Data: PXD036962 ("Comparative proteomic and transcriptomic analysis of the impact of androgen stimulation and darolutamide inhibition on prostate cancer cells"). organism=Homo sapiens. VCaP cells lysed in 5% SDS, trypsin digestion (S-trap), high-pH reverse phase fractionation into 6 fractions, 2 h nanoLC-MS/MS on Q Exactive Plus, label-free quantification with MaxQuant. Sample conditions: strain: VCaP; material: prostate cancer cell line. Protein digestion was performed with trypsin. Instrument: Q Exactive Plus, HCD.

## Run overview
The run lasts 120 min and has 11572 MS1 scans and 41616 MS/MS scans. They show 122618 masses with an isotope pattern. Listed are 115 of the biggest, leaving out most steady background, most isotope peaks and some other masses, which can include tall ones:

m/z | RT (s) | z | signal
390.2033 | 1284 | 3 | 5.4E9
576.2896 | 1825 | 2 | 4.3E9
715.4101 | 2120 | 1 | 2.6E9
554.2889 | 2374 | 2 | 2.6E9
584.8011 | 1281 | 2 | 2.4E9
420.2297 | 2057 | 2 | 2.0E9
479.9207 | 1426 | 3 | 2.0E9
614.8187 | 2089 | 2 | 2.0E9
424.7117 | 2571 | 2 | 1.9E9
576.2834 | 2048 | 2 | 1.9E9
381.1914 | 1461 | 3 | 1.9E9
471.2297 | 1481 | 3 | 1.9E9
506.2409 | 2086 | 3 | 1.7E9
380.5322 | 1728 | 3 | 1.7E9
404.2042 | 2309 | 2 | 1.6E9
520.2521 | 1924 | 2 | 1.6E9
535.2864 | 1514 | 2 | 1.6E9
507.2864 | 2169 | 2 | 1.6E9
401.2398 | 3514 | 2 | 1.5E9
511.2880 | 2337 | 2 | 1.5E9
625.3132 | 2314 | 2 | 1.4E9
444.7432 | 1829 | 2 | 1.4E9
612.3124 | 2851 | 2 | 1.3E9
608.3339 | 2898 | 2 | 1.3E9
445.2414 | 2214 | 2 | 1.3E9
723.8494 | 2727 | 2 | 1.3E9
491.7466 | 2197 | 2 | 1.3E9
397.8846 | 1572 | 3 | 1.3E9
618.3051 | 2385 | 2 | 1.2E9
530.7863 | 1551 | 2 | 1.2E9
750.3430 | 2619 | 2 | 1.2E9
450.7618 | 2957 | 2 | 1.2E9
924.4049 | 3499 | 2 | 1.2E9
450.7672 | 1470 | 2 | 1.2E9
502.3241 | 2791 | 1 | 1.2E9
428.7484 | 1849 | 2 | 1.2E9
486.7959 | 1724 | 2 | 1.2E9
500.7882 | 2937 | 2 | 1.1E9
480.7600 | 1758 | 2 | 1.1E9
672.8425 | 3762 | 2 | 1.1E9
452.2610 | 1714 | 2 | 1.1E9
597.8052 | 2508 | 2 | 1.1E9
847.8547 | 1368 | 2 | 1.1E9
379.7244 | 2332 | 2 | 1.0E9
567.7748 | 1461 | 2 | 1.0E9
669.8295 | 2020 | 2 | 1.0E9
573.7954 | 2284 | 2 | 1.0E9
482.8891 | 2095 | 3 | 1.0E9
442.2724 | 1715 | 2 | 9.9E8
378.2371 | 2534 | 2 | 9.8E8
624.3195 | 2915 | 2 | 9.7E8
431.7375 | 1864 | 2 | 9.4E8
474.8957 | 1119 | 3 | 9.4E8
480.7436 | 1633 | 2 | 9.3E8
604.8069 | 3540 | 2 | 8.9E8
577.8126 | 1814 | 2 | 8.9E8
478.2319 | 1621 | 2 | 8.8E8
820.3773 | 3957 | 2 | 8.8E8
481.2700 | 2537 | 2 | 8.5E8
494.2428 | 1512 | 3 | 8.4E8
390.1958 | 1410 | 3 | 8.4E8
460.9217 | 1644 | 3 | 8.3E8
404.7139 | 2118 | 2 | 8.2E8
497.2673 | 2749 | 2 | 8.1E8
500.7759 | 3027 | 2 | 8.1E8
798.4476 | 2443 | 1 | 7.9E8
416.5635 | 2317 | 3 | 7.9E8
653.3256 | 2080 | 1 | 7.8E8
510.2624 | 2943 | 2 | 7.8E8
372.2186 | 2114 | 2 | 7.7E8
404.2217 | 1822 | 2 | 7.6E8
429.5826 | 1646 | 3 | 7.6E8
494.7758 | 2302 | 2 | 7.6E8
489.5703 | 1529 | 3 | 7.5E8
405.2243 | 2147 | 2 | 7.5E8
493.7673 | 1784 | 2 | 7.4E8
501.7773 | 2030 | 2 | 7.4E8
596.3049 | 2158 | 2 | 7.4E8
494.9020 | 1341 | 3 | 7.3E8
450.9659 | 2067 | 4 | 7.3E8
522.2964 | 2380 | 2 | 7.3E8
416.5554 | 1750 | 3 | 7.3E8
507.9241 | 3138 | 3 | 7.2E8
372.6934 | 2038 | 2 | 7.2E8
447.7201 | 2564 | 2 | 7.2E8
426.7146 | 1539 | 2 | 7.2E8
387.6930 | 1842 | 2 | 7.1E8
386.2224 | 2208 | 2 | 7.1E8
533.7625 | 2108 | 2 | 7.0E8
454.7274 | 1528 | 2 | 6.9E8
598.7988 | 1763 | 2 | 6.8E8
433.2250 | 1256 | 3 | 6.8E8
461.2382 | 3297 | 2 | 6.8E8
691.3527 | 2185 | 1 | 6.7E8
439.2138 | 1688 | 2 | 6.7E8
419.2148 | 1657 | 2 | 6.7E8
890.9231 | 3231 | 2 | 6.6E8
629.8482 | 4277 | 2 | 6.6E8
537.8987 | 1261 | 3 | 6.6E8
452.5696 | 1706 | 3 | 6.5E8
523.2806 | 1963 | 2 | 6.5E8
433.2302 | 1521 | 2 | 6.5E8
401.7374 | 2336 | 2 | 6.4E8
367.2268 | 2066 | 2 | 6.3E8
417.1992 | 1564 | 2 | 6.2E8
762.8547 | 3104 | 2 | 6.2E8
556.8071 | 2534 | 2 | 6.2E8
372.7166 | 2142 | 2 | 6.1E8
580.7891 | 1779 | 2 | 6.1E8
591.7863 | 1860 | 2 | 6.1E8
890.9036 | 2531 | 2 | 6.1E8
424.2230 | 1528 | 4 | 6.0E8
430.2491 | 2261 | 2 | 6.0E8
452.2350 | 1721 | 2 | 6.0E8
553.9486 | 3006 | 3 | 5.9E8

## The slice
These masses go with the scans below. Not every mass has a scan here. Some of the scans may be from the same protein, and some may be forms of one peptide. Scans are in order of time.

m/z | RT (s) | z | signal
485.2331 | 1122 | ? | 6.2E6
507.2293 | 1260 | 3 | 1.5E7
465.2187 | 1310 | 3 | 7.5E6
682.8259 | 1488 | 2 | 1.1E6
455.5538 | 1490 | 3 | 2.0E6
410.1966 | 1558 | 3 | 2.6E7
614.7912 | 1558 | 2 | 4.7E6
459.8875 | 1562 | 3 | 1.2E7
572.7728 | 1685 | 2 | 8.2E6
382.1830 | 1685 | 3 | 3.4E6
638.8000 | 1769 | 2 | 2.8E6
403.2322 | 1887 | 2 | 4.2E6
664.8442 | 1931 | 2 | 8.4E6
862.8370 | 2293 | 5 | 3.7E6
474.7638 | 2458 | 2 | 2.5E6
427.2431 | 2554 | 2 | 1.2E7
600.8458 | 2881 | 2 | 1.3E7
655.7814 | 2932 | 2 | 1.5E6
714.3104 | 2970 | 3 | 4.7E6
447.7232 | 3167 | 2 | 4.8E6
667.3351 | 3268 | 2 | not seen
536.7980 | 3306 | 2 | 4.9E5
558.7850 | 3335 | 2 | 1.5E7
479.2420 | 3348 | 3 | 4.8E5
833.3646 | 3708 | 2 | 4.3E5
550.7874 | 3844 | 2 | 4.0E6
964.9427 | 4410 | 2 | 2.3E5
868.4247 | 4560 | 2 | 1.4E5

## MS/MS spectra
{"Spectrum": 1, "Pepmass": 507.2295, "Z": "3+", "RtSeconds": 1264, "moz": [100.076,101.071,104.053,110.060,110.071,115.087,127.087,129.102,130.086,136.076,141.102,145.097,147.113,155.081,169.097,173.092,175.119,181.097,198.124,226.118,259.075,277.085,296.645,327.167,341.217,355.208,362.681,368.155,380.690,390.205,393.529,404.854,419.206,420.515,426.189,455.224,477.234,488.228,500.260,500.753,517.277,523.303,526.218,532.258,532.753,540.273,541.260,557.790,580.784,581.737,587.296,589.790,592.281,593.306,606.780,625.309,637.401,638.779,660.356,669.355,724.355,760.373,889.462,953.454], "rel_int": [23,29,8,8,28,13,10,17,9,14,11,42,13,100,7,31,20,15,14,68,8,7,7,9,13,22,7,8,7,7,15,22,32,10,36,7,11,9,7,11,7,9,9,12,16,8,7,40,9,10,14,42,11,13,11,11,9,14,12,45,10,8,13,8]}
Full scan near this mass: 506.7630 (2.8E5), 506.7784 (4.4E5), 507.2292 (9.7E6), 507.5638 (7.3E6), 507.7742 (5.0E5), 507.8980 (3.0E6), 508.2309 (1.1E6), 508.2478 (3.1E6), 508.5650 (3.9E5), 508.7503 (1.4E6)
Ion assignments: no assignments
Best candidate: unknown

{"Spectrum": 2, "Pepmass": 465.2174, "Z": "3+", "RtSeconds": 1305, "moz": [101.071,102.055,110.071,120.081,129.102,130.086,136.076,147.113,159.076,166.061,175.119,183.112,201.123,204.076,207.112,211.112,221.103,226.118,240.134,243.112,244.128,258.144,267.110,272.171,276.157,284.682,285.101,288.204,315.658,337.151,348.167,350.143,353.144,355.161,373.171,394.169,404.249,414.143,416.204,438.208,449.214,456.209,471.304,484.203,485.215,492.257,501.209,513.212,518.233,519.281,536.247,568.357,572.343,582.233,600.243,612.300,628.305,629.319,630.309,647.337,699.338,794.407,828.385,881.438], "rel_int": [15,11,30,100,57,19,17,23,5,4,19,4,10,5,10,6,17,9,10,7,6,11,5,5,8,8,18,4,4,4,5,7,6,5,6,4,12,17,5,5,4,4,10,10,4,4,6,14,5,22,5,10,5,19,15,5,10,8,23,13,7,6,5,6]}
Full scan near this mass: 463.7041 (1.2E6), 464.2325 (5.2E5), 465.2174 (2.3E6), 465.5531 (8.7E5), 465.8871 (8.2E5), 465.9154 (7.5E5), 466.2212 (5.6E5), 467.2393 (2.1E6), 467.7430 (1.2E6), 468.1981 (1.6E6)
Ion assignments: 147.113 = y1, 276.157 = y2, 404.249 = y3, 519.281 = y4, 647.337 = y5, 794.407 = y6, 881.438 = y7, 416.204 = y10+++, 285.101 = b2, 414.143 = b3, 513.212 = b4, 600.243 = b5, 129.102 = y1-H2O, 130.086 = y1-NH3, 258.144 = y2-H2O, 629.319 = y5-H2O, 630.309 = y5-NH3, 315.658 = y5-NH3++, 221.103 = b2-CH4SO, 350.143 = b3-CH4SO, 449.214 = b4-CH4SO, 536.247 = b5-CH4SO, 582.233 = b5-H2O, 485.215 = a4, 244.128 = internal-DK, 267.110 = internal-HE, 355.161 = internal-DKE-H2O, 373.171 = internal-DKE, 101.071 = imm Q, 102.055 = imm E, 110.071 = imm H, 120.081 = imm F
Best candidate: M[+15.9949]HEVSFQDKEK (very strong, 99%)
From: Kinesin heavy chain isoform 5C (KIF5C, O60282)

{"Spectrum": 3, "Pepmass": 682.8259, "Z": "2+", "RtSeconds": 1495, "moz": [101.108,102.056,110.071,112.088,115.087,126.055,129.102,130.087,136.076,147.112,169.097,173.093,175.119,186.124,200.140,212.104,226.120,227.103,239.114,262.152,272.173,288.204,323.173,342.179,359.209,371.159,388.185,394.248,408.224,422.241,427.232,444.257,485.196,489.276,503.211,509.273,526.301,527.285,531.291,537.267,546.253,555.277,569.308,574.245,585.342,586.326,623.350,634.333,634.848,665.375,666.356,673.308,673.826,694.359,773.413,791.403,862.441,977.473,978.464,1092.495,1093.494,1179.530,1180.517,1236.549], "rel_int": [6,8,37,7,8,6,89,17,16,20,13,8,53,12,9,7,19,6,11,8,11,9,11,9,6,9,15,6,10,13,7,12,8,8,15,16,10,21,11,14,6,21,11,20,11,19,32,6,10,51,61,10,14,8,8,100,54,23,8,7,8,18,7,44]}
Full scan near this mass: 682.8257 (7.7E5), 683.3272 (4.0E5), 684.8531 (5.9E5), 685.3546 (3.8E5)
Ion assignments: 175.119 = y1, 444.257 = y4, 531.291 = y5, 694.359 = y6, 791.403 = y7, 862.441 = y8, 977.473 = y9, 1092.495 = y10, 1179.530 = y11, 1236.549 = y12, 186.124 = b2, 388.185 = b4, 503.211 = b5, 574.245 = b6, 427.232 = y4-NH3, 169.097 = b2-NH3, 371.159 = b4-NH3, 485.196 = b5-H2O, 101.108 = a1, 546.253 = a6, 673.826 = prec-H2O++, 173.093 = internal-TA, 112.088 = imm R-NH3, 136.076 = imm Y, 1093.494 = y10 M+1
Best candidate: KGSDDAPYSPTAR (very strong, 99%)
From: Lysine-specific demethylase PHF2 (PHF2, O75151)

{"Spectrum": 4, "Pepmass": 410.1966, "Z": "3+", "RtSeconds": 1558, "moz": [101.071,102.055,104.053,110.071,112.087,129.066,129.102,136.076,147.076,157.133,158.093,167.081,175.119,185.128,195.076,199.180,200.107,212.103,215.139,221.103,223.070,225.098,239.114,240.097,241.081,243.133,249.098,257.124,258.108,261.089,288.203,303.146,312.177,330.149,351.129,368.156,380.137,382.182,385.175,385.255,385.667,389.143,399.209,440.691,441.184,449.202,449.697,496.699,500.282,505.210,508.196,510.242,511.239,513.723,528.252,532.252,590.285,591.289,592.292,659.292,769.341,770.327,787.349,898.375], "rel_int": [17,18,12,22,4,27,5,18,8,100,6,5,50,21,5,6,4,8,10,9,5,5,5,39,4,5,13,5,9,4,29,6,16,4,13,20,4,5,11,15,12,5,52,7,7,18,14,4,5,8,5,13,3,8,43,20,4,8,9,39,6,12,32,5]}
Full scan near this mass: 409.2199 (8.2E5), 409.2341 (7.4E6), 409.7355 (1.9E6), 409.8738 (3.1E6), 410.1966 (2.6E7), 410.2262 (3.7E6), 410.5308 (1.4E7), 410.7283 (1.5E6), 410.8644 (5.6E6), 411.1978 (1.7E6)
Ion assignments: 175.119 = y1, 312.177 = y2, 399.209 = y3, 200.107 = y3++, 528.252 = y4, 659.292 = y5, 330.149 = y5++, 787.349 = y6, 185.128 = b2, 158.093 = y1-NH3, 382.182 = y3-NH3, 510.242 = y4-H2O, 769.341 = y6-H2O, 770.327 = y6-NH3, 385.175 = y6-H2O++, 385.667 = y6-NH3++, 898.375 = y7-NH3, 449.202 = y7-H2O++, 449.697 = y7-NH3++, 513.723 = y8-H2O++, 157.133 = a2, 215.139 = internal-LE-CO, 225.098 = internal-SH, 240.097 = internal-EQ-H2O, 243.133 = internal-LE, 257.124 = internal-QQ, 258.108 = internal-EQ, 261.089 = internal-ME, 101.071 = imm Q, 102.055 = imm E, 104.053 = imm M, 110.071 = imm H, 112.087 = imm R-NH3
Best candidate: ALEQQMESHR (very strong, 99%)
From: Kinesin heavy chain isoform 5C (KIF5C, O60282)

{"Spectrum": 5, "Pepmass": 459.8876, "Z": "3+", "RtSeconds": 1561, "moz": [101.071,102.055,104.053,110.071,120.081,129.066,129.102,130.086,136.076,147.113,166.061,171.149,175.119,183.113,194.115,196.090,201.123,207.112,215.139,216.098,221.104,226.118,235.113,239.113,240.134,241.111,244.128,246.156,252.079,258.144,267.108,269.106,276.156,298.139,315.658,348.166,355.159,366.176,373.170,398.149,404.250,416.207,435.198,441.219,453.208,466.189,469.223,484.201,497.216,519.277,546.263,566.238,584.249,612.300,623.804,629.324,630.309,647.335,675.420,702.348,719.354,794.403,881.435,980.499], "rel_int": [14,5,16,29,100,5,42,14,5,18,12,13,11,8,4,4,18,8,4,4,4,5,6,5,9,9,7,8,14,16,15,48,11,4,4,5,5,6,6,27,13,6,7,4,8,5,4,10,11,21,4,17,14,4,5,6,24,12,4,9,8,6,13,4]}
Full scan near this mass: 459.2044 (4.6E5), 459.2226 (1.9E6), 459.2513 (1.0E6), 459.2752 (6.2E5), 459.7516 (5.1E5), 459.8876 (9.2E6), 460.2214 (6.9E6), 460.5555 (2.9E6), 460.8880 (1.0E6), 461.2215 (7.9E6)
Against scan 2, this peptide measures about 15.99 Da lighter. The peaks in common include scan 2's y1, y2, y3, y4, y5, y6, y7 and y10+++. Moved by the same mass: scan 2's b2 to 269.106, b3 to 398.149, b4 to 497.216, b5 to 584.249.
Ion assignments: 147.113 = y1, 276.156 = y2, 404.250 = y3, 519.277 = y4, 647.335 = y5, 794.403 = y6, 881.435 = y7, 441.219 = y7++, 980.499 = y8, 623.804 = y10++, 416.207 = y10+++, 269.106 = b2, 398.149 = b3, 497.216 = b4, 584.249 = b5, 129.102 = y1-H2O, 130.086 = y1-NH3, 258.144 = y2-H2O, 194.115 = y3-NH3++, 629.324 = y5-H2O, 630.309 = y5-NH3, 315.658 = y5-NH3++, 566.238 = b5-H2O, 241.111 = a2, 469.223 = a4, 239.113 = internal-HE-CO, 244.128 = internal-DK, 267.108 = internal-HE, 348.166 = internal-HEV-H2O, 355.159 = internal-DKE-H2O, 366.176 = internal-HEV, 373.170 = internal-DKE, 453.208 = internal-HEVS, 101.071 = imm Q, 102.055 = imm E, 104.053 = imm M, 110.071 = imm H, 120.081 = imm F
Best candidate: MHEVSFQDKEK (very strong, 99%)
From: Kinesin heavy chain isoform 5C (KIF5C, O60282)

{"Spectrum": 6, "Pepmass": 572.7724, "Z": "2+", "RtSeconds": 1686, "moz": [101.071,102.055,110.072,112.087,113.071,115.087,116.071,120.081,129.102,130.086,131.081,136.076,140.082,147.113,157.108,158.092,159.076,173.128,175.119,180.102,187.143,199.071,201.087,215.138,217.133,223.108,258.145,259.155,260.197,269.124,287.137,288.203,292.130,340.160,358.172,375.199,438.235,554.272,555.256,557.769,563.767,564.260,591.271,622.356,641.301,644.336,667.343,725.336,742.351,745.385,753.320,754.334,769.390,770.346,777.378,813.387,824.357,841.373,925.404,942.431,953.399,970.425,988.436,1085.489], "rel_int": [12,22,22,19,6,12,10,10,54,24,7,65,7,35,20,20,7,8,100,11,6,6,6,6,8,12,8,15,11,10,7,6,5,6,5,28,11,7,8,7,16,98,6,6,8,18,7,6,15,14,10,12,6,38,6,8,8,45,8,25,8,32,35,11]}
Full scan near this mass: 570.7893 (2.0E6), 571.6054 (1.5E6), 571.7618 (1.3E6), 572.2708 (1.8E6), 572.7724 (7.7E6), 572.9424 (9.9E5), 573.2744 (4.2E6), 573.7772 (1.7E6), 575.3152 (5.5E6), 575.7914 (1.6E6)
Ion assignments: 175.119 = y1, 375.199 = y3, 591.271 = y5, 754.334 = y6, 988.436 = y8, 554.272 = b4, 641.301 = b5, 770.346 = b6, 970.425 = b8, 157.108 = y1-H2O, 158.092 = y1-NH3, 287.137 = y2-NH3, 358.172 = y3-NH3, 269.124 = b4-NH3++, 753.320 = b6-NH3, 824.357 = b7-NH3, 953.399 = b8-NH3, 742.351 = a6, 942.431 = a8, 563.767 = prec-H2O++, 564.260 = prec-NH3++, 201.087 = internal-EA, 102.055 = imm E, 112.087 = imm R-NH3, 120.081 = imm F, 136.076 = imm Y
Best candidate: RFSYSEAER (very strong, 99%)
From: Long-chain fatty acid transport protein 3 (SLC27A3, Q5K4L6)

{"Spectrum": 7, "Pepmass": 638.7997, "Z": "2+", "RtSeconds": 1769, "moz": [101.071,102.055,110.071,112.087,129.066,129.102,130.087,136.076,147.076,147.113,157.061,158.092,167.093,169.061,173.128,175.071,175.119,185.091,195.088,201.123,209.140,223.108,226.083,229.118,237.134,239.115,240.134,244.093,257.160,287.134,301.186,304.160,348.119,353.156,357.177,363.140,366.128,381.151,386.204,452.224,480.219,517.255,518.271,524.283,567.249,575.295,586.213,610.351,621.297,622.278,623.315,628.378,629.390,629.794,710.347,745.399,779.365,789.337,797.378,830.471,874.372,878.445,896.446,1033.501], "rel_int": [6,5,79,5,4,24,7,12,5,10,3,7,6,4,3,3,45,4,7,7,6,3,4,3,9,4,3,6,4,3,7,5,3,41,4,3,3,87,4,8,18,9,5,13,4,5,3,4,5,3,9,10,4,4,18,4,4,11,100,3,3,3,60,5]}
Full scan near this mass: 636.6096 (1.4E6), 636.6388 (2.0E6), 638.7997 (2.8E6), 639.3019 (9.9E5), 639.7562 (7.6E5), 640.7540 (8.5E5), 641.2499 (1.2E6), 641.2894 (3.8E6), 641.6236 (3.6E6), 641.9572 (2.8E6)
Ion assignments: 175.119 = y1, 304.160 = y2, 623.315 = y5, 710.347 = y6, 797.378 = y7, 896.446 = y8, 1033.501 = y9, 517.255 = y9++, 244.093 = b3, 381.151 = b4, 480.219 = b5, 567.249 = b6, 874.372 = b9, 158.092 = y1-NH3, 287.134 = y2-NH3, 386.204 = y3-NH3, 779.365 = y7-H2O, 878.445 = y8-H2O, 169.061 = b2-H2O, 226.083 = b3-H2O, 363.140 = b4-H2O, 353.156 = a4, 452.224 = a5, 629.794 = prec-H2O++, 147.076 = internal-SS-CO, 157.061 = internal-SS-H2O, 167.093 = internal-GH-CO, 175.071 = internal-SS, 195.088 = internal-GH, 201.123 = internal-VE-CO, 209.140 = internal-HV-CO, 229.118 = internal-VE, 237.134 = internal-HV, 102.055 = imm E, 110.071 = imm H, 112.087 = imm R-NH3, 136.076 = imm Y
Best candidate: [+27.9949]-GTGHVSSGYVER (strong, 85%)
From: Serine/threonine-protein phosphatase 4 regulatory subunit 3A (PPP4R3A, Q6IN85)

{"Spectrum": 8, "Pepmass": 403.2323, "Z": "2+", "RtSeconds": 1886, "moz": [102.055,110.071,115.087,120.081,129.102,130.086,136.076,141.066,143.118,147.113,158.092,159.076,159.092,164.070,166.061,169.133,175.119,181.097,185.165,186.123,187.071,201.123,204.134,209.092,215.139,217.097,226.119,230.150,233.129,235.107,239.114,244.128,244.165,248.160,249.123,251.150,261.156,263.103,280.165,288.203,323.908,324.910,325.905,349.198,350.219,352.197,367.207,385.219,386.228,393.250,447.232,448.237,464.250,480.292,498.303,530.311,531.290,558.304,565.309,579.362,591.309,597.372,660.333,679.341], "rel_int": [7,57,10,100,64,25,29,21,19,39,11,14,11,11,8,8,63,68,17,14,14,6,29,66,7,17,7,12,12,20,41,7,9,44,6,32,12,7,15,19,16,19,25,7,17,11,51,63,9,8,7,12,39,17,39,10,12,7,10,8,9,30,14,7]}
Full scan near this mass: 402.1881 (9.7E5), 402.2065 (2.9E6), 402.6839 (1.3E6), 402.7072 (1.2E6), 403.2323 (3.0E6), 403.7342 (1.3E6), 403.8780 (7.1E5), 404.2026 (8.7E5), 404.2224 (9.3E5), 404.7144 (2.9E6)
Ion assignments: 147.113 = y1, 248.160 = y2, 385.219 = y3, 498.303 = y4, 597.372 = y5, 209.092 = b2, 558.304 = b5, 129.102 = y1-H2O, 130.086 = y1-NH3, 230.150 = y2-H2O, 367.207 = y3-H2O, 480.292 = y4-H2O, 579.362 = y5-H2O, 181.097 = a2, 280.165 = a3, 530.311 = a5, 350.219 = internal-VIH, 352.197 = internal-IHT, 110.071 = imm H
Best candidate: [-17.0265]-QPVIHTK (very strong, 99%)
From: Very low-density lipoprotein receptor (VLDLR, P98155)

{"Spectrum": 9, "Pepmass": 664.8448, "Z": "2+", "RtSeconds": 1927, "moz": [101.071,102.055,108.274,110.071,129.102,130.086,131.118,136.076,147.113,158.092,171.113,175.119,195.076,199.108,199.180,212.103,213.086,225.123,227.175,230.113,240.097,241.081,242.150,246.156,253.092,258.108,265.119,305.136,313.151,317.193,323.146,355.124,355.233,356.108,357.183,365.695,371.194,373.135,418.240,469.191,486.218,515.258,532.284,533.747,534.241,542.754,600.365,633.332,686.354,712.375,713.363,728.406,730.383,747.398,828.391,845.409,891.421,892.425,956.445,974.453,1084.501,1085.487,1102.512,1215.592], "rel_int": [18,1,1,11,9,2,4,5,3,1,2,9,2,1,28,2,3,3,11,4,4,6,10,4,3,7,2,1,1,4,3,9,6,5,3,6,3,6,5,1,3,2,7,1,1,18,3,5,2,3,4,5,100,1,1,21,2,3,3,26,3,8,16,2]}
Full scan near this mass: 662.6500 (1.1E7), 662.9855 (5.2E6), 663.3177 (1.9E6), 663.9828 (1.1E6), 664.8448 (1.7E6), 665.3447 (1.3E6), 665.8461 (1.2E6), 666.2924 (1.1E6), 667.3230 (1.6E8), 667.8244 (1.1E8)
Ion assignments: 175.119 = y1, 246.156 = y2, 317.193 = y3, 418.240 = y4, 532.284 = y5, 633.332 = y6, 730.383 = y7, 365.695 = y7++, 845.409 = y8, 974.453 = y9, 1102.512 = y10, 1215.592 = y11, 227.175 = b2, 355.233 = b3, 158.092 = y1-NH3, 515.258 = y5-NH3, 712.375 = y7-H2O, 713.363 = y7-NH3, 357.183 = y7-NH3++, 828.391 = y8-NH3, 956.445 = y9-H2O, 1084.501 = y10-H2O, 1085.487 = y10-NH3, 542.754 = y10-H2O++, 199.180 = a2, 171.113 = internal-PT-CO, 199.108 = internal-PT, 213.086 = internal-DP, 230.113 = internal-QE-CO, 240.097 = internal-QE-H2O, 242.150 = internal-LQ, 258.108 = internal-QE, 313.151 = internal-PTN, 355.124 = internal-QED-H2O, 371.194 = internal-LQE, 373.135 = internal-QED, 486.218 = internal-LQED, 101.071 = imm Q, 102.055 = imm E
Best candidate: ILQEDPTNTAAR (very strong, 99%)
From: ER membrane protein complex subunit 2 (EMC2, Q15006)

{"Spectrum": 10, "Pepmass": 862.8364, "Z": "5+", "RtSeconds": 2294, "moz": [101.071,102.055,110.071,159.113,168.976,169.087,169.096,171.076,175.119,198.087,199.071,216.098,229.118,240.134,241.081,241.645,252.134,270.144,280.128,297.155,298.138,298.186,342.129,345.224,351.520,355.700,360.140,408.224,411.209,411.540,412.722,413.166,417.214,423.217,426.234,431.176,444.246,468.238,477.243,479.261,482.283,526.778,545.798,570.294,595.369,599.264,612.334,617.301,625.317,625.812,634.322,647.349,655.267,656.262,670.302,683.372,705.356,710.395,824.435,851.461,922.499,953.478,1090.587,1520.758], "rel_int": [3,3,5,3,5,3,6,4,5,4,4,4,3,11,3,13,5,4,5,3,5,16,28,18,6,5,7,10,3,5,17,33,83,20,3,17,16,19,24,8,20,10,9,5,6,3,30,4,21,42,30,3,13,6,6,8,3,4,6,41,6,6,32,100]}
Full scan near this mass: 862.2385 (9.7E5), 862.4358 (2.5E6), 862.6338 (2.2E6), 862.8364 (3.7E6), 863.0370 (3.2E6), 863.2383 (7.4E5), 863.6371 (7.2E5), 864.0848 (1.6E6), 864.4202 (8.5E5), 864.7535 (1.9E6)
Ion assignments: no assignments
Best candidate: no peptide assigned

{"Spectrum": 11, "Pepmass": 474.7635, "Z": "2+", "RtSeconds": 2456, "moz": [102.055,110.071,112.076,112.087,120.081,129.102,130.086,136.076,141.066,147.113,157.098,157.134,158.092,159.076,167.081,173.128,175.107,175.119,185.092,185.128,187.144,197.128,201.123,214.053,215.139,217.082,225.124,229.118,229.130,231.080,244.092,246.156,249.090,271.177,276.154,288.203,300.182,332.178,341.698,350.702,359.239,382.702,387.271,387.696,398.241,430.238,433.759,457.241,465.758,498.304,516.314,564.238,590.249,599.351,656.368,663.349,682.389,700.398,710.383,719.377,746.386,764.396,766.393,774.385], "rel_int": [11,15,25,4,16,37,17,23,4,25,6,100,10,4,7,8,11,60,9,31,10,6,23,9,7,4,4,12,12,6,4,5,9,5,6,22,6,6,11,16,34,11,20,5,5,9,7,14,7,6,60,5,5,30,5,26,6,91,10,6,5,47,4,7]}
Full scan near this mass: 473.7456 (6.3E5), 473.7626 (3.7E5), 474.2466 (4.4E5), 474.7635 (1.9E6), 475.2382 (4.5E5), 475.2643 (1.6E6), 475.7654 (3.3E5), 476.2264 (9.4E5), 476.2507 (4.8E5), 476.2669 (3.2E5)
Ion assignments: 175.119 = y1, 288.203 = y2, 387.271 = y3, 516.314 = y4, 663.349 = y5, 332.178 = y5++, 764.396 = y6, 382.702 = y6++, 185.128 = b2, 158.092 = y1-NH3, 271.177 = y2-NH3, 498.304 = y4-H2O, 599.351 = y5-CH4SO, 700.398 = y6-CH4SO, 746.386 = y6-H2O, 350.702 = y6-CH4SO++, 430.238 = y7-H2O++, 157.134 = a2, 465.758 = prec-H2O++, 187.144 = internal-LT-CO, 197.128 = internal-LT-H2O, 201.123 = internal-EV-CO, 215.139 = internal-LT, 229.118 = internal-EV, 231.080 = internal-TM[+15.9949]-H2O, 249.090 = internal-TM[+15.9949], 102.055 = imm E, 112.087 = imm R-NH3
Best candidate: ALTM[+15.9949]EVIR (very strong, 99%)
From: NF-kappa-B inhibitor alpha (NFKBIA, P25963)

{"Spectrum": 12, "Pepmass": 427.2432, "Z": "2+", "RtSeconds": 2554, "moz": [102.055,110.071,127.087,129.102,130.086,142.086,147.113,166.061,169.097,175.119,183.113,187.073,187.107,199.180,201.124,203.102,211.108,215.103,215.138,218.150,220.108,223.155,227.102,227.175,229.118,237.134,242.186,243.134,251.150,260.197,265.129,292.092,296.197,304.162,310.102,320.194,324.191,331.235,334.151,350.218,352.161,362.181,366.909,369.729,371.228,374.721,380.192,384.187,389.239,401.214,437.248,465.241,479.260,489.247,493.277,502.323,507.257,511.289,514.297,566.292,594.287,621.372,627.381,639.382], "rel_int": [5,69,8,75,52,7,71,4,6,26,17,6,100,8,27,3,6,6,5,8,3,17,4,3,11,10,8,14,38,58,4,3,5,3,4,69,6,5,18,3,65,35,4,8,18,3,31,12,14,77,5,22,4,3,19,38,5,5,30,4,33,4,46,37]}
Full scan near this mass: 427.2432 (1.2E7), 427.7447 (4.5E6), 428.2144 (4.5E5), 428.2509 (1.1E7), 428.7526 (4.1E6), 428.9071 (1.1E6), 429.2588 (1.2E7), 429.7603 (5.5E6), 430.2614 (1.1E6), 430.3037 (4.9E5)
Ion assignments: 147.113 = y1, 260.197 = y2, 389.239 = y3, 502.323 = y4, 639.382 = y5, 320.194 = y5++, 369.729 = y6++, 215.103 = b2, 352.161 = b3, 465.241 = b4, 594.287 = b5, 129.102 = y1-H2O, 130.086 = y1-NH3, 242.186 = y2-H2O, 371.228 = y3-H2O, 621.372 = y5-H2O, 334.151 = b3-H2O, 187.107 = a2, 437.248 = a4, 566.292 = a5, 215.138 = internal-LE-CO, 223.155 = internal-HL-CO, 237.134 = internal-VH, 243.134 = internal-LE, 251.150 = internal-HL, 350.218 = internal-VHL, 362.181 = internal-HLE-H2O, 380.192 = internal-HLE, 479.260 = internal-VHLE, 493.277 = internal-HLEL, 102.055 = imm E, 110.071 = imm H
Best candidate: DVHLELK (very strong, 99%)
From: Pantothenate kinase 2, mitochondrial (PANK2, Q9BZ23) (or a close relative)

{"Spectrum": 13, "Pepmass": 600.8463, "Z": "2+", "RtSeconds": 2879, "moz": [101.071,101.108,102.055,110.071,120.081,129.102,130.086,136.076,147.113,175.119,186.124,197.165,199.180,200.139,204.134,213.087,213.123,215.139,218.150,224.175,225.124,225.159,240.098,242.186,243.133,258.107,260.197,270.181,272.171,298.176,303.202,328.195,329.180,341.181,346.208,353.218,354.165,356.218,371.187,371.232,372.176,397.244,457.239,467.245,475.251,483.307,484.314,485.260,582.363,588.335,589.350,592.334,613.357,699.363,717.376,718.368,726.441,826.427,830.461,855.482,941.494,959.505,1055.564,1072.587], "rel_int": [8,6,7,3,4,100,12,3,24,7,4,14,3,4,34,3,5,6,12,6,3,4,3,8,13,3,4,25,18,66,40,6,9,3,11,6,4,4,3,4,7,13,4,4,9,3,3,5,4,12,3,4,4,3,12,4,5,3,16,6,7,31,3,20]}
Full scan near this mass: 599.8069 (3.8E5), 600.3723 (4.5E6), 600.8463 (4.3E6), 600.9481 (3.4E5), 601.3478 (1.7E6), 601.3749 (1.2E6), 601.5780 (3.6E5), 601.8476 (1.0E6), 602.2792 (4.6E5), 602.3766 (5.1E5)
Ion assignments: 147.113 = y1, 218.150 = y2, 346.208 = y3, 475.251 = y4, 588.335 = y5, 717.376 = y6, 830.461 = y7, 959.505 = y8, 1072.587 = y9, 242.186 = b2, 371.232 = b3, 484.314 = b4, 613.357 = b5, 726.441 = b6, 855.482 = b7, 129.102 = y1-H2O, 130.086 = y1-NH3, 200.139 = y2-H2O, 328.195 = y3-H2O, 329.180 = y3-NH3, 457.239 = y4-H2O, 699.363 = y6-H2O, 941.494 = y8-H2O, 1055.564 = y9-NH3, 224.175 = b2-H2O, 225.159 = b2-NH3, 353.218 = b3-H2O, 298.176 = b5-H2O++, 101.108 = a1, 592.334 = prec-NH3++, 215.139 = internal-LE-CO, 225.124 = internal-LE-H2O, 240.098 = internal-EQ-H2O, 243.133 = internal-LE, 258.107 = internal-EQ, 354.165 = internal-ELE-H2O, 356.218 = internal-LEL, 372.176 = internal-ELE, 485.260 = internal-LELE, 101.071 = imm Q, 102.055 = imm E
Best candidate: KLELELEQAK (very strong, 99%)
From: Pre-mRNA cleavage complex 2 protein Pcf11 (PCF11, O94913)

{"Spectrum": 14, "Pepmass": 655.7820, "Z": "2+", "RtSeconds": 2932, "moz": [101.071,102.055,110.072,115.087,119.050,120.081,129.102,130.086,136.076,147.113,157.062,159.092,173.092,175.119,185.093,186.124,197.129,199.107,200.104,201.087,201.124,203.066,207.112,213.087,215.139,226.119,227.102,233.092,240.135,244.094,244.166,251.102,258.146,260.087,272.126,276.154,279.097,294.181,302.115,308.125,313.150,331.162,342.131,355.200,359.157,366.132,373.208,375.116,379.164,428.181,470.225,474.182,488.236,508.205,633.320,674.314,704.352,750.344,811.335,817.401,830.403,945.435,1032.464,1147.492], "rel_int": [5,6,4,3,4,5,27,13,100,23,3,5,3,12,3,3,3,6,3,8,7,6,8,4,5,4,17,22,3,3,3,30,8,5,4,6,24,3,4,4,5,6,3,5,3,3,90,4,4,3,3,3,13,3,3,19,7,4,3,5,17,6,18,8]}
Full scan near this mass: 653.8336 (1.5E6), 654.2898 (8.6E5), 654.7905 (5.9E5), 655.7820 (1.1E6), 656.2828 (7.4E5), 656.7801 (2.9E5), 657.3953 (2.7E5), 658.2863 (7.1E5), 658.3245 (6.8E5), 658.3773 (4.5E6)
Ion assignments: 147.113 = y1, 276.154 = y2, 373.208 = y3, 488.236 = y4, 674.314 = y5, 830.403 = y7, 945.435 = y8, 1032.464 = y9, 1147.492 = y10, 279.097 = b2, 366.132 = b3, 129.102 = y1-H2O, 130.086 = y1-NH3, 258.146 = y2-H2O, 355.200 = y3-H2O, 470.225 = y4-H2O, 251.102 = a2, 185.093 = internal-DP-CO, 199.107 = internal-PE-CO, 203.066 = internal-DS, 213.087 = internal-DP, 227.102 = internal-PE, 260.087 = internal-SDG, 272.126 = internal-DGV, 302.115 = internal-WD, 342.131 = internal-DPE, 359.157 = internal-SDGV, 375.116 = internal-DSDG, 102.055 = imm E, 136.076 = imm Y, 159.092 = imm W
Best candidate: YDSDGVWDPEK (very strong, 99%)
From: Eukaryotic translation initiation factor 4E transporter (EIF4ENIF1, Q9NRA8)

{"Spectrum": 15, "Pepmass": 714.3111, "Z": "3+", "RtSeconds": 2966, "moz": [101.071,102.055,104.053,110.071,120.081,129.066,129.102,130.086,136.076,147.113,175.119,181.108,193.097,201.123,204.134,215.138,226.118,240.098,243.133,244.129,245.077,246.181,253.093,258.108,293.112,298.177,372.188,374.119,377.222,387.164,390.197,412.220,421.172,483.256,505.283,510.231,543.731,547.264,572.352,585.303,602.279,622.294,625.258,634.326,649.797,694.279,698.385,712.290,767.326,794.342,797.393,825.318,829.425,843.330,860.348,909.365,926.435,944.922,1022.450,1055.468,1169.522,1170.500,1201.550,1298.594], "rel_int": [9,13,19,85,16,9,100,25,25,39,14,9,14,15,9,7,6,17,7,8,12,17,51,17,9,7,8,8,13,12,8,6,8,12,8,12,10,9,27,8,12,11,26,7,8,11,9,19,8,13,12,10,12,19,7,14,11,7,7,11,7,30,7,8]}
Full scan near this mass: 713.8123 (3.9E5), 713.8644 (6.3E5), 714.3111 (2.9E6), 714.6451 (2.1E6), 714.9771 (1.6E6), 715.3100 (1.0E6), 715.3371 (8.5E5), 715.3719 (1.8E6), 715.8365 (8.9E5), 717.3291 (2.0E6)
Ion assignments: 147.113 = y1, 246.181 = y2, 377.222 = y3, 505.283 = y4, 634.326 = y5, 797.393 = y6, 926.435 = y7, 1055.468 = y8, 1170.500 = y9, 1298.594 = y10, 649.797 = y10++, 944.922 = y16++, 253.093 = b2, 510.231 = b5, 625.258 = b6, 712.290 = b7, 843.330 = b8, 543.731 = b10++, 129.102 = y1-H2O, 130.086 = y1-NH3, 694.279 = b7-H2O, 825.318 = b8-H2O, 240.098 = internal-EQ-H2O, 244.129 = internal-KD, 245.077 = internal-DE, 258.108 = internal-EQ, 293.112 = internal-EY, 374.119 = internal-DEE, 421.172 = internal-YEQ, 101.071 = imm Q, 102.055 = imm E, 104.053 = imm M, 110.071 = imm H, 136.076 = imm Y
Best candidate: HDSGLDSMKDEEYEQMVK (very strong, 99%)
From: NF-kappa-B inhibitor alpha (NFKBIA, P25963)

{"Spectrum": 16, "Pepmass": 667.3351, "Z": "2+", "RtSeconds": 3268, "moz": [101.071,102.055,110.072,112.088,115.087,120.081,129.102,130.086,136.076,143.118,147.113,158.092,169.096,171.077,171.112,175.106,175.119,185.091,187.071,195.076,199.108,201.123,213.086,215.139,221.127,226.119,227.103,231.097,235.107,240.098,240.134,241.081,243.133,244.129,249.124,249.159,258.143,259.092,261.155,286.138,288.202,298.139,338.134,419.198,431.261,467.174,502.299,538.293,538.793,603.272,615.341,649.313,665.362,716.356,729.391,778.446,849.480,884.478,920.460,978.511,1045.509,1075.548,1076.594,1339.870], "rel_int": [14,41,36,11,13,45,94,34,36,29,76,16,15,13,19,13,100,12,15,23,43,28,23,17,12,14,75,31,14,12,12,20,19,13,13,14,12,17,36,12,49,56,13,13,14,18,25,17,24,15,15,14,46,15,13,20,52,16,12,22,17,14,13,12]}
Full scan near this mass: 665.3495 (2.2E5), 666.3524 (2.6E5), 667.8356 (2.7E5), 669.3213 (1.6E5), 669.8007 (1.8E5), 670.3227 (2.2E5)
Ion assignments: 147.113 = y1, 261.155 = y2, 431.261 = y4, 502.299 = y5, 665.362 = y6, 778.446 = y7, 849.480 = y8, 978.511 = y9, 538.293 = y10++, 259.092 = b2, 129.102 = y1-H2O, 130.086 = y1-NH3, 244.129 = y2-NH3, 241.081 = b2-H2O, 338.134 = b3-H2O, 467.174 = b4-H2O, 102.055 = a1, 231.097 = a2, 298.139 = internal-PEA, 136.076 = imm Y
Best candidate: EEPEALYAAVNK (very strong, 99%)
From: Intersectin-2 (ITSN2, Q9NZM3)

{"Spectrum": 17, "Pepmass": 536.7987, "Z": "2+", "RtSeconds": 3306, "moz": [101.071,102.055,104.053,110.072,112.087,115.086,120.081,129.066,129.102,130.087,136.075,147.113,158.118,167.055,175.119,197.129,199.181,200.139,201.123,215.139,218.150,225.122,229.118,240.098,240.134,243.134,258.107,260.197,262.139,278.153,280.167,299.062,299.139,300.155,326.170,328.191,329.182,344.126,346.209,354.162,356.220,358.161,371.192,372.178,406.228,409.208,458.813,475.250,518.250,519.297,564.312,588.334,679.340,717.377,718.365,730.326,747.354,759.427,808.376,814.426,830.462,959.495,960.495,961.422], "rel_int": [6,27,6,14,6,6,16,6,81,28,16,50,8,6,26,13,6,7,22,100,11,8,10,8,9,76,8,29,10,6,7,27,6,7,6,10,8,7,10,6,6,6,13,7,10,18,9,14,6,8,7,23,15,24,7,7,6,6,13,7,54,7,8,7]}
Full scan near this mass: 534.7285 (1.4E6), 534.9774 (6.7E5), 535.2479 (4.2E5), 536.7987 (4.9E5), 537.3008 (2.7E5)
Compared with scan 13, this peptide measures about 128.10 Da lighter. Recurring here: that scan's y1, y2, y3, y4, y5, y6, y7 and y8. Moved by the same mass: that scan's b3 to 243.134 (b2 here), b4 to 356.220 (b3 here).
Ion assignments: 147.113 = y1, 218.150 = y2, 346.209 = y3, 475.250 = y4, 588.334 = y5, 717.377 = y6, 830.462 = y7, 959.495 = y8, 243.134 = b2, 356.220 = b3, 129.102 = y1-H2O, 130.087 = y1-NH3, 200.139 = y2-H2O, 201.123 = y2-NH3, 329.182 = y3-NH3, 225.122 = b2-H2O, 215.139 = a2, 240.098 = internal-EQ-H2O, 258.107 = internal-EQ, 371.192 = internal-LEQ, 372.178 = internal-ELE, 101.071 = imm Q, 102.055 = imm E, 960.495 = y8 M+1
Best candidate: LELELEQAK (very strong, 99%)
From: Pre-mRNA cleavage complex 2 protein Pcf11 (PCF11, O94913)

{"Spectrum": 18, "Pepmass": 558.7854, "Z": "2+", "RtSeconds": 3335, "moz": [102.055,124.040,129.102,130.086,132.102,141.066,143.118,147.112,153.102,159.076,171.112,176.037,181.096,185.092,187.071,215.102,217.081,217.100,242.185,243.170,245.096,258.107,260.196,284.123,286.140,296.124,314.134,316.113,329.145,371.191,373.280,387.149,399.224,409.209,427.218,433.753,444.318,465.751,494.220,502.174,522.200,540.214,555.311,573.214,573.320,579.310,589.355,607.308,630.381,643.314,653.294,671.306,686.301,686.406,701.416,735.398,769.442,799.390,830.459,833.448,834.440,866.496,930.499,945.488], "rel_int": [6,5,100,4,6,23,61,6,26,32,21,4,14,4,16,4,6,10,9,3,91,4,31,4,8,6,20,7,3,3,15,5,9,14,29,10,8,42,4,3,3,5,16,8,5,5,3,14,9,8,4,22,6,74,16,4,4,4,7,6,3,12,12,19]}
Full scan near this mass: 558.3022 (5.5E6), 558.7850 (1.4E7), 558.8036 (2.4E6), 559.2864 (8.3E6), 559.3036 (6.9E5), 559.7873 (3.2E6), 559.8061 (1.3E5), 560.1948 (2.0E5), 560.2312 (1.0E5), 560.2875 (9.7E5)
Ion assignments: 132.102 = y1, 260.196 = y2, 373.280 = y3, 589.355 = y5, 686.406 = y6, 833.448 = y7, 930.499 = y8, 465.751 = y8++, 187.071 = b2, 284.123 = b3, 242.185 = y2-H2O, 243.170 = y2-NH3, 769.442 = y7-CH4SO, 866.496 = y8-CH4SO, 433.753 = y8-CH4SO++, 159.076 = a2, 296.124 = internal-PSE-H2O, 314.134 = internal-PSE, 427.218 = internal-PSEL, 555.311 = internal-PSELK, 671.306 = internal-PM[+15.9949]PSEL, 102.055 = imm E
Best candidate: GEPM[+15.9949]PSELKL (very strong, 99%)
From: Glyoxylate reductase/hydroxypyruvate reductase (GRHPR, Q9UBQ7)
Likely also present: AVDEAADALLK [z=2] - 147.112 = y1, 171.112 = b2, 286.140 = b3, 444.318 = y4, 630.381 = y6, 701.416 = y7, 830.459 = y8, 945.488 = y9

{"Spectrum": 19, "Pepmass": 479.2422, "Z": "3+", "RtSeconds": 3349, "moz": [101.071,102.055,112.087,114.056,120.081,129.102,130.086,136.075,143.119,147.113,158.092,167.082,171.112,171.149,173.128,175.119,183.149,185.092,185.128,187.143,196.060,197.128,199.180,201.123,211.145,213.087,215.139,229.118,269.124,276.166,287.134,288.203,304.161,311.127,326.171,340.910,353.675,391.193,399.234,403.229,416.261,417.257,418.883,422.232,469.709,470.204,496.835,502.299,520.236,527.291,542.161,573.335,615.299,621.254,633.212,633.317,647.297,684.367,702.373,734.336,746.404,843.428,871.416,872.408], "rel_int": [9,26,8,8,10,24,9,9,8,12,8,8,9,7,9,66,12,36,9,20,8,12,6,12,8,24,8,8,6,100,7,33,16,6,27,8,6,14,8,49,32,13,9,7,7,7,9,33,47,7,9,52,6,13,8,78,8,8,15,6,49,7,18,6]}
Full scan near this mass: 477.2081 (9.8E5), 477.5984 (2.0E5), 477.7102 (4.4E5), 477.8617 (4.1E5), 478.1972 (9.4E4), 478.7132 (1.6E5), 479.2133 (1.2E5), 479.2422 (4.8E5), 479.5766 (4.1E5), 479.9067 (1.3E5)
Ion assignments: 175.119 = y1, 304.161 = y2, 403.229 = y3, 502.299 = y4, 573.335 = y5, 702.373 = y6, 621.254 = b5, 311.127 = b5++, 734.336 = b6, 158.092 = y1-NH3, 287.134 = y2-NH3, 684.367 = y6-H2O, 185.092 = b2-CH4SO, 102.055 = imm E, 112.087 = imm R-NH3
Best candidate: TM[+15.9949]KEDLEAVVER (very strong, 99%)
From: Tumor necrosis factor alpha-induced protein 2 (TNFAIP2, Q03169)

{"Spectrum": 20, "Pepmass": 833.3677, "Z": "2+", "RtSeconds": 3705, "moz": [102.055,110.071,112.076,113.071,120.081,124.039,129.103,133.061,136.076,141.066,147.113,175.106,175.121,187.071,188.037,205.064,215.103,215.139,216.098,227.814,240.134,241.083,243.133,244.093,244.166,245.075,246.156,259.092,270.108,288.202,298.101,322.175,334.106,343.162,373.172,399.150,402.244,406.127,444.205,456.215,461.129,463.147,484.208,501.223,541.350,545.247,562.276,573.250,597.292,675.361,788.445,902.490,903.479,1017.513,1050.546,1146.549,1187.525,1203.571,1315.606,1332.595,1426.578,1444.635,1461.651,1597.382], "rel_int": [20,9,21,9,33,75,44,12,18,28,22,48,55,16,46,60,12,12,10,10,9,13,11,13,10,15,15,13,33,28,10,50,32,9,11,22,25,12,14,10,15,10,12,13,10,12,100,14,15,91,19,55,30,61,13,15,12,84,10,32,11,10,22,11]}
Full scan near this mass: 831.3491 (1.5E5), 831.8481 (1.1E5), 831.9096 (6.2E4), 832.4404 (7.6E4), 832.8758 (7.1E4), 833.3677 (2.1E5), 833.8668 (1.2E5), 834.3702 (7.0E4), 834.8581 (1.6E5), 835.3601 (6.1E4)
Ion assignments: 175.121 = y1, 288.202 = y2, 402.244 = y3, 562.276 = y4, 675.361 = y5, 788.445 = y6, 902.490 = y7, 1017.513 = y8, 1146.549 = y9, 1203.571 = y10, 1461.651 = y12, 205.064 = b2, 334.106 = b3, 463.147 = b4, 545.247 = y4-NH3, 1315.606 = y11-NH3, 1444.635 = y12-NH3, 141.066 = b2-CH4SO, 270.108 = b3-CH4SO, 399.150 = b4-CH4SO, 187.071 = internal-EG, 241.083 = internal-EE-H2O, 245.075 = internal-ED, 259.092 = internal-EE, 343.162 = internal-DNL, 406.127 = internal-M[+15.9949]EE, 102.055 = imm E
Best candidate: GM[+15.9949]EEGEDNLLC[+57.0215]NLR (very strong, 99%)
From: Integrator complex subunit 2 (INTS2, Q9H0H0)

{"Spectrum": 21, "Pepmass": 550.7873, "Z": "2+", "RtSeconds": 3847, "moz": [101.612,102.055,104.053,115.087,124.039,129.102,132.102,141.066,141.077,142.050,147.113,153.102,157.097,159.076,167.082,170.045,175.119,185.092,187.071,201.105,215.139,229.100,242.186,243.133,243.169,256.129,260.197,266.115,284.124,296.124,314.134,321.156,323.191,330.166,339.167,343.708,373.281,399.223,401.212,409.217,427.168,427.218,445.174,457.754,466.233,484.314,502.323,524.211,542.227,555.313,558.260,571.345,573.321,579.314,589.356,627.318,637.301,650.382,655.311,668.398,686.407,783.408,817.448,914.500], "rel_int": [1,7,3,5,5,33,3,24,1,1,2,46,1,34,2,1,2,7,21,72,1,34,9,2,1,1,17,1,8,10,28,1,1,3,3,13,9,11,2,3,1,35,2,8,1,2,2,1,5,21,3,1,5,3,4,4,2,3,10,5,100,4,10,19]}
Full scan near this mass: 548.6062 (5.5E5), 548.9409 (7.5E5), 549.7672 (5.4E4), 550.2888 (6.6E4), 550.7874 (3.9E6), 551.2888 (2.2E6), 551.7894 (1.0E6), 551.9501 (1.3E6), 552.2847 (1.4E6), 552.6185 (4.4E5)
Against scan 18, this peptide measures about 16.00 Da lighter. Recurring here: that scan's b2, b3, y1, y2, y3, y5 and y6. Moved by the same mass, divided by the ion's charge: scan 18's y7 to 817.448, y8 to 914.500, y8++ to 457.754.
Ion assignments: 132.102 = y1, 260.197 = y2, 373.281 = y3, 502.323 = y4, 589.356 = y5, 686.407 = y6, 343.708 = y6++, 817.448 = y7, 914.500 = y8, 457.754 = y8++, 187.071 = b2, 284.124 = b3, 242.186 = y2-H2O, 243.169 = y2-NH3, 484.314 = y4-H2O, 571.345 = y5-H2O, 668.398 = y6-H2O, 266.115 = b3-H2O, 159.076 = a2, 256.129 = a3, 296.124 = internal-PSE-H2O, 314.134 = internal-PSE, 330.166 = internal-SEL, 427.218 = internal-PSEL, 445.174 = internal-MPSE, 542.227 = internal-PMPSE, 555.313 = internal-PSELK, 655.311 = internal-PMPSEL, 102.055 = imm E, 104.053 = imm M
Best candidate: GEPMPSELKL (very strong, 99%)
From: Glyoxylate reductase/hydroxypyruvate reductase (GRHPR, Q9UBQ7)

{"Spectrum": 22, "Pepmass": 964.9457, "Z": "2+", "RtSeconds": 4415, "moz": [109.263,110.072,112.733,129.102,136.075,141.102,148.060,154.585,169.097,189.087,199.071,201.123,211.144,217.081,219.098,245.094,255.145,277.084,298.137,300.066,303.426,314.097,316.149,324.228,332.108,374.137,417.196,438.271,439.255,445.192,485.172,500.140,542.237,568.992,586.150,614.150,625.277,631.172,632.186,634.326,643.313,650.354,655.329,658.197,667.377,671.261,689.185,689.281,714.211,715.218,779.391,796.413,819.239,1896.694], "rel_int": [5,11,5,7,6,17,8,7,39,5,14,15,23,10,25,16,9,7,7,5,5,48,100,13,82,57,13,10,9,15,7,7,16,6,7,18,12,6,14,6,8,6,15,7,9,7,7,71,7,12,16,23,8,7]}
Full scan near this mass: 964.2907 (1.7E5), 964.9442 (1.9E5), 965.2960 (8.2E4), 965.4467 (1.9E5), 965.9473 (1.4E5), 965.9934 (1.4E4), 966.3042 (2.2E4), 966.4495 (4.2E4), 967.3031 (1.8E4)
Ion assignments: 148.060 = y1, 219.098 = y2, 316.149 = y3, 689.281 = y6, 217.081 = b2, 332.108 = b3, 445.192 = b4, 655.329 = b6, 298.137 = y3-H2O, 625.277 = y6-CH4SO, 199.071 = b2-H2O, 314.097 = b3-H2O, 189.087 = a2, 417.196 = a4, 141.102 = internal-PA-CO, 169.097 = internal-PA, 211.144 = internal-IP, 245.094 = internal-PM[+15.9949], 277.084 = internal-M[+15.9949]E, 324.228 = internal-IPL, 374.137 = internal-EPM[+15.9949], 438.271 = internal-PLLN, 439.255 = internal-DIPL, 667.377 = internal-PLLNTQ
Best candidate: DTDIPLLNTQEPM[+15.9949]EPAE (very strong, 99%)
From: CUB domain-containing protein 1 (CDCP1, Q9H5V8)

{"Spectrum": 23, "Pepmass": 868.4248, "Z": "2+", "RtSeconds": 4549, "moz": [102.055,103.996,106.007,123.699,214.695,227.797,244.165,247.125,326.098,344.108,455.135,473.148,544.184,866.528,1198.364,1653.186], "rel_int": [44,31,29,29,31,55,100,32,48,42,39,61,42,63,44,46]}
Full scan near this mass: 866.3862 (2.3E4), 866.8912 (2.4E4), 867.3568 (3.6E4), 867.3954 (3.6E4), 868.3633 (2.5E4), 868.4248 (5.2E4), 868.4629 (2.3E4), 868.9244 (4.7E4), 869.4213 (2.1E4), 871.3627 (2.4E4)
Ion assignments: 244.165 = y2, 866.528 = y8, 344.108 = b3, 473.148 = b4, 544.184 = b5, 326.098 = b3-H2O, 455.135 = b4-H2O, 102.055 = imm E
Best candidate: [+27.9949]-EGEEAGPGDPLLEAVPK (weak, 40%)
From: Hsp90 co-chaperone Cdc37 (CDC37, Q16543), if the peptide is right

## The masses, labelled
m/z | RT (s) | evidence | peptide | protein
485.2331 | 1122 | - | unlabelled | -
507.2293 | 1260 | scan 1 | unlabelled | -
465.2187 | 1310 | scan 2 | M[+15.9949]HEVSFQDKEK | KIF5C
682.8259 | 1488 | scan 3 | KGSDDAPYSPTAR | PHF2
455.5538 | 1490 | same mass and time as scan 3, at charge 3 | KGSDDAPYSPTAR | PHF2
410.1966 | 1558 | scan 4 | ALEQQMESHR | KIF5C
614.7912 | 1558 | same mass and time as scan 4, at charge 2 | ALEQQMESHR | KIF5C
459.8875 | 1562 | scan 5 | MHEVSFQDKEK | KIF5C
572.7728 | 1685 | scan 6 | RFSYSEAER | SLC27A3
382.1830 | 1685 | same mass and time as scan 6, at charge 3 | RFSYSEAER | SLC27A3
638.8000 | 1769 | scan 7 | [+27.9949]-GTGHVSSGYVER | PPP4R3A
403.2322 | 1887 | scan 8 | [-17.0265]-QPVIHTK | VLDLR
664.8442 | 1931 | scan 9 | ILQEDPTNTAAR | EMC2
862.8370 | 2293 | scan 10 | unlabelled | -
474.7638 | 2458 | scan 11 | ALTM[+15.9949]EVIR | NFKBIA
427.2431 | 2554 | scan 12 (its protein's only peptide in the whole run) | DVHLELK | PANK2 (or a close relative) (rests on one peptide)
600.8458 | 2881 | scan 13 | KLELELEQAK | PCF11
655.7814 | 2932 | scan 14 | YDSDGVWDPEK | EIF4ENIF1
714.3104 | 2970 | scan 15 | HDSGLDSMKDEEYEQMVK | NFKBIA
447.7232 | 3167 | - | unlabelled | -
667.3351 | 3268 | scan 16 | EEPEALYAAVNK | ITSN2
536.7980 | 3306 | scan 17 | LELELEQAK | PCF11
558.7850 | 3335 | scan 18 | GEPM[+15.9949]PSELKL | GRHPR
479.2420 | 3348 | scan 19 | TM[+15.9949]KEDLEAVVER | TNFAIP2
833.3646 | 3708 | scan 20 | GM[+15.9949]EEGEDNLLC[+57.0215]NLR | INTS2
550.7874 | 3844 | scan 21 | GEPMPSELKL | GRHPR
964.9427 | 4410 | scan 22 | DTDIPLLNTQEPM[+15.9949]EPAE | CDCP1
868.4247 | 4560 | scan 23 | [+27.9949]-EGEEAGPGDPLLEAVPK (only a guess) | CDC37, if the peptide is right

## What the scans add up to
- Scans 2, 4 and 5: 2 peptides of Kinesin heavy chain isoform 5C (KIF5C, O60282). These scans cover residues 677-687 and 702-711 of its 957 residues.
- Scans 11 and 15: 2 peptides of NF-kappa-B inhibitor alpha (NFKBIA, P25963). These scans cover residues 30-47 and 88-95 of its 317 residues.
- Scans 13 and 17: 2 peptides of Pre-mRNA cleavage complex 2 protein Pcf11 (PCF11, O94913). These scans cover residues 222-231 of its 1555 residues.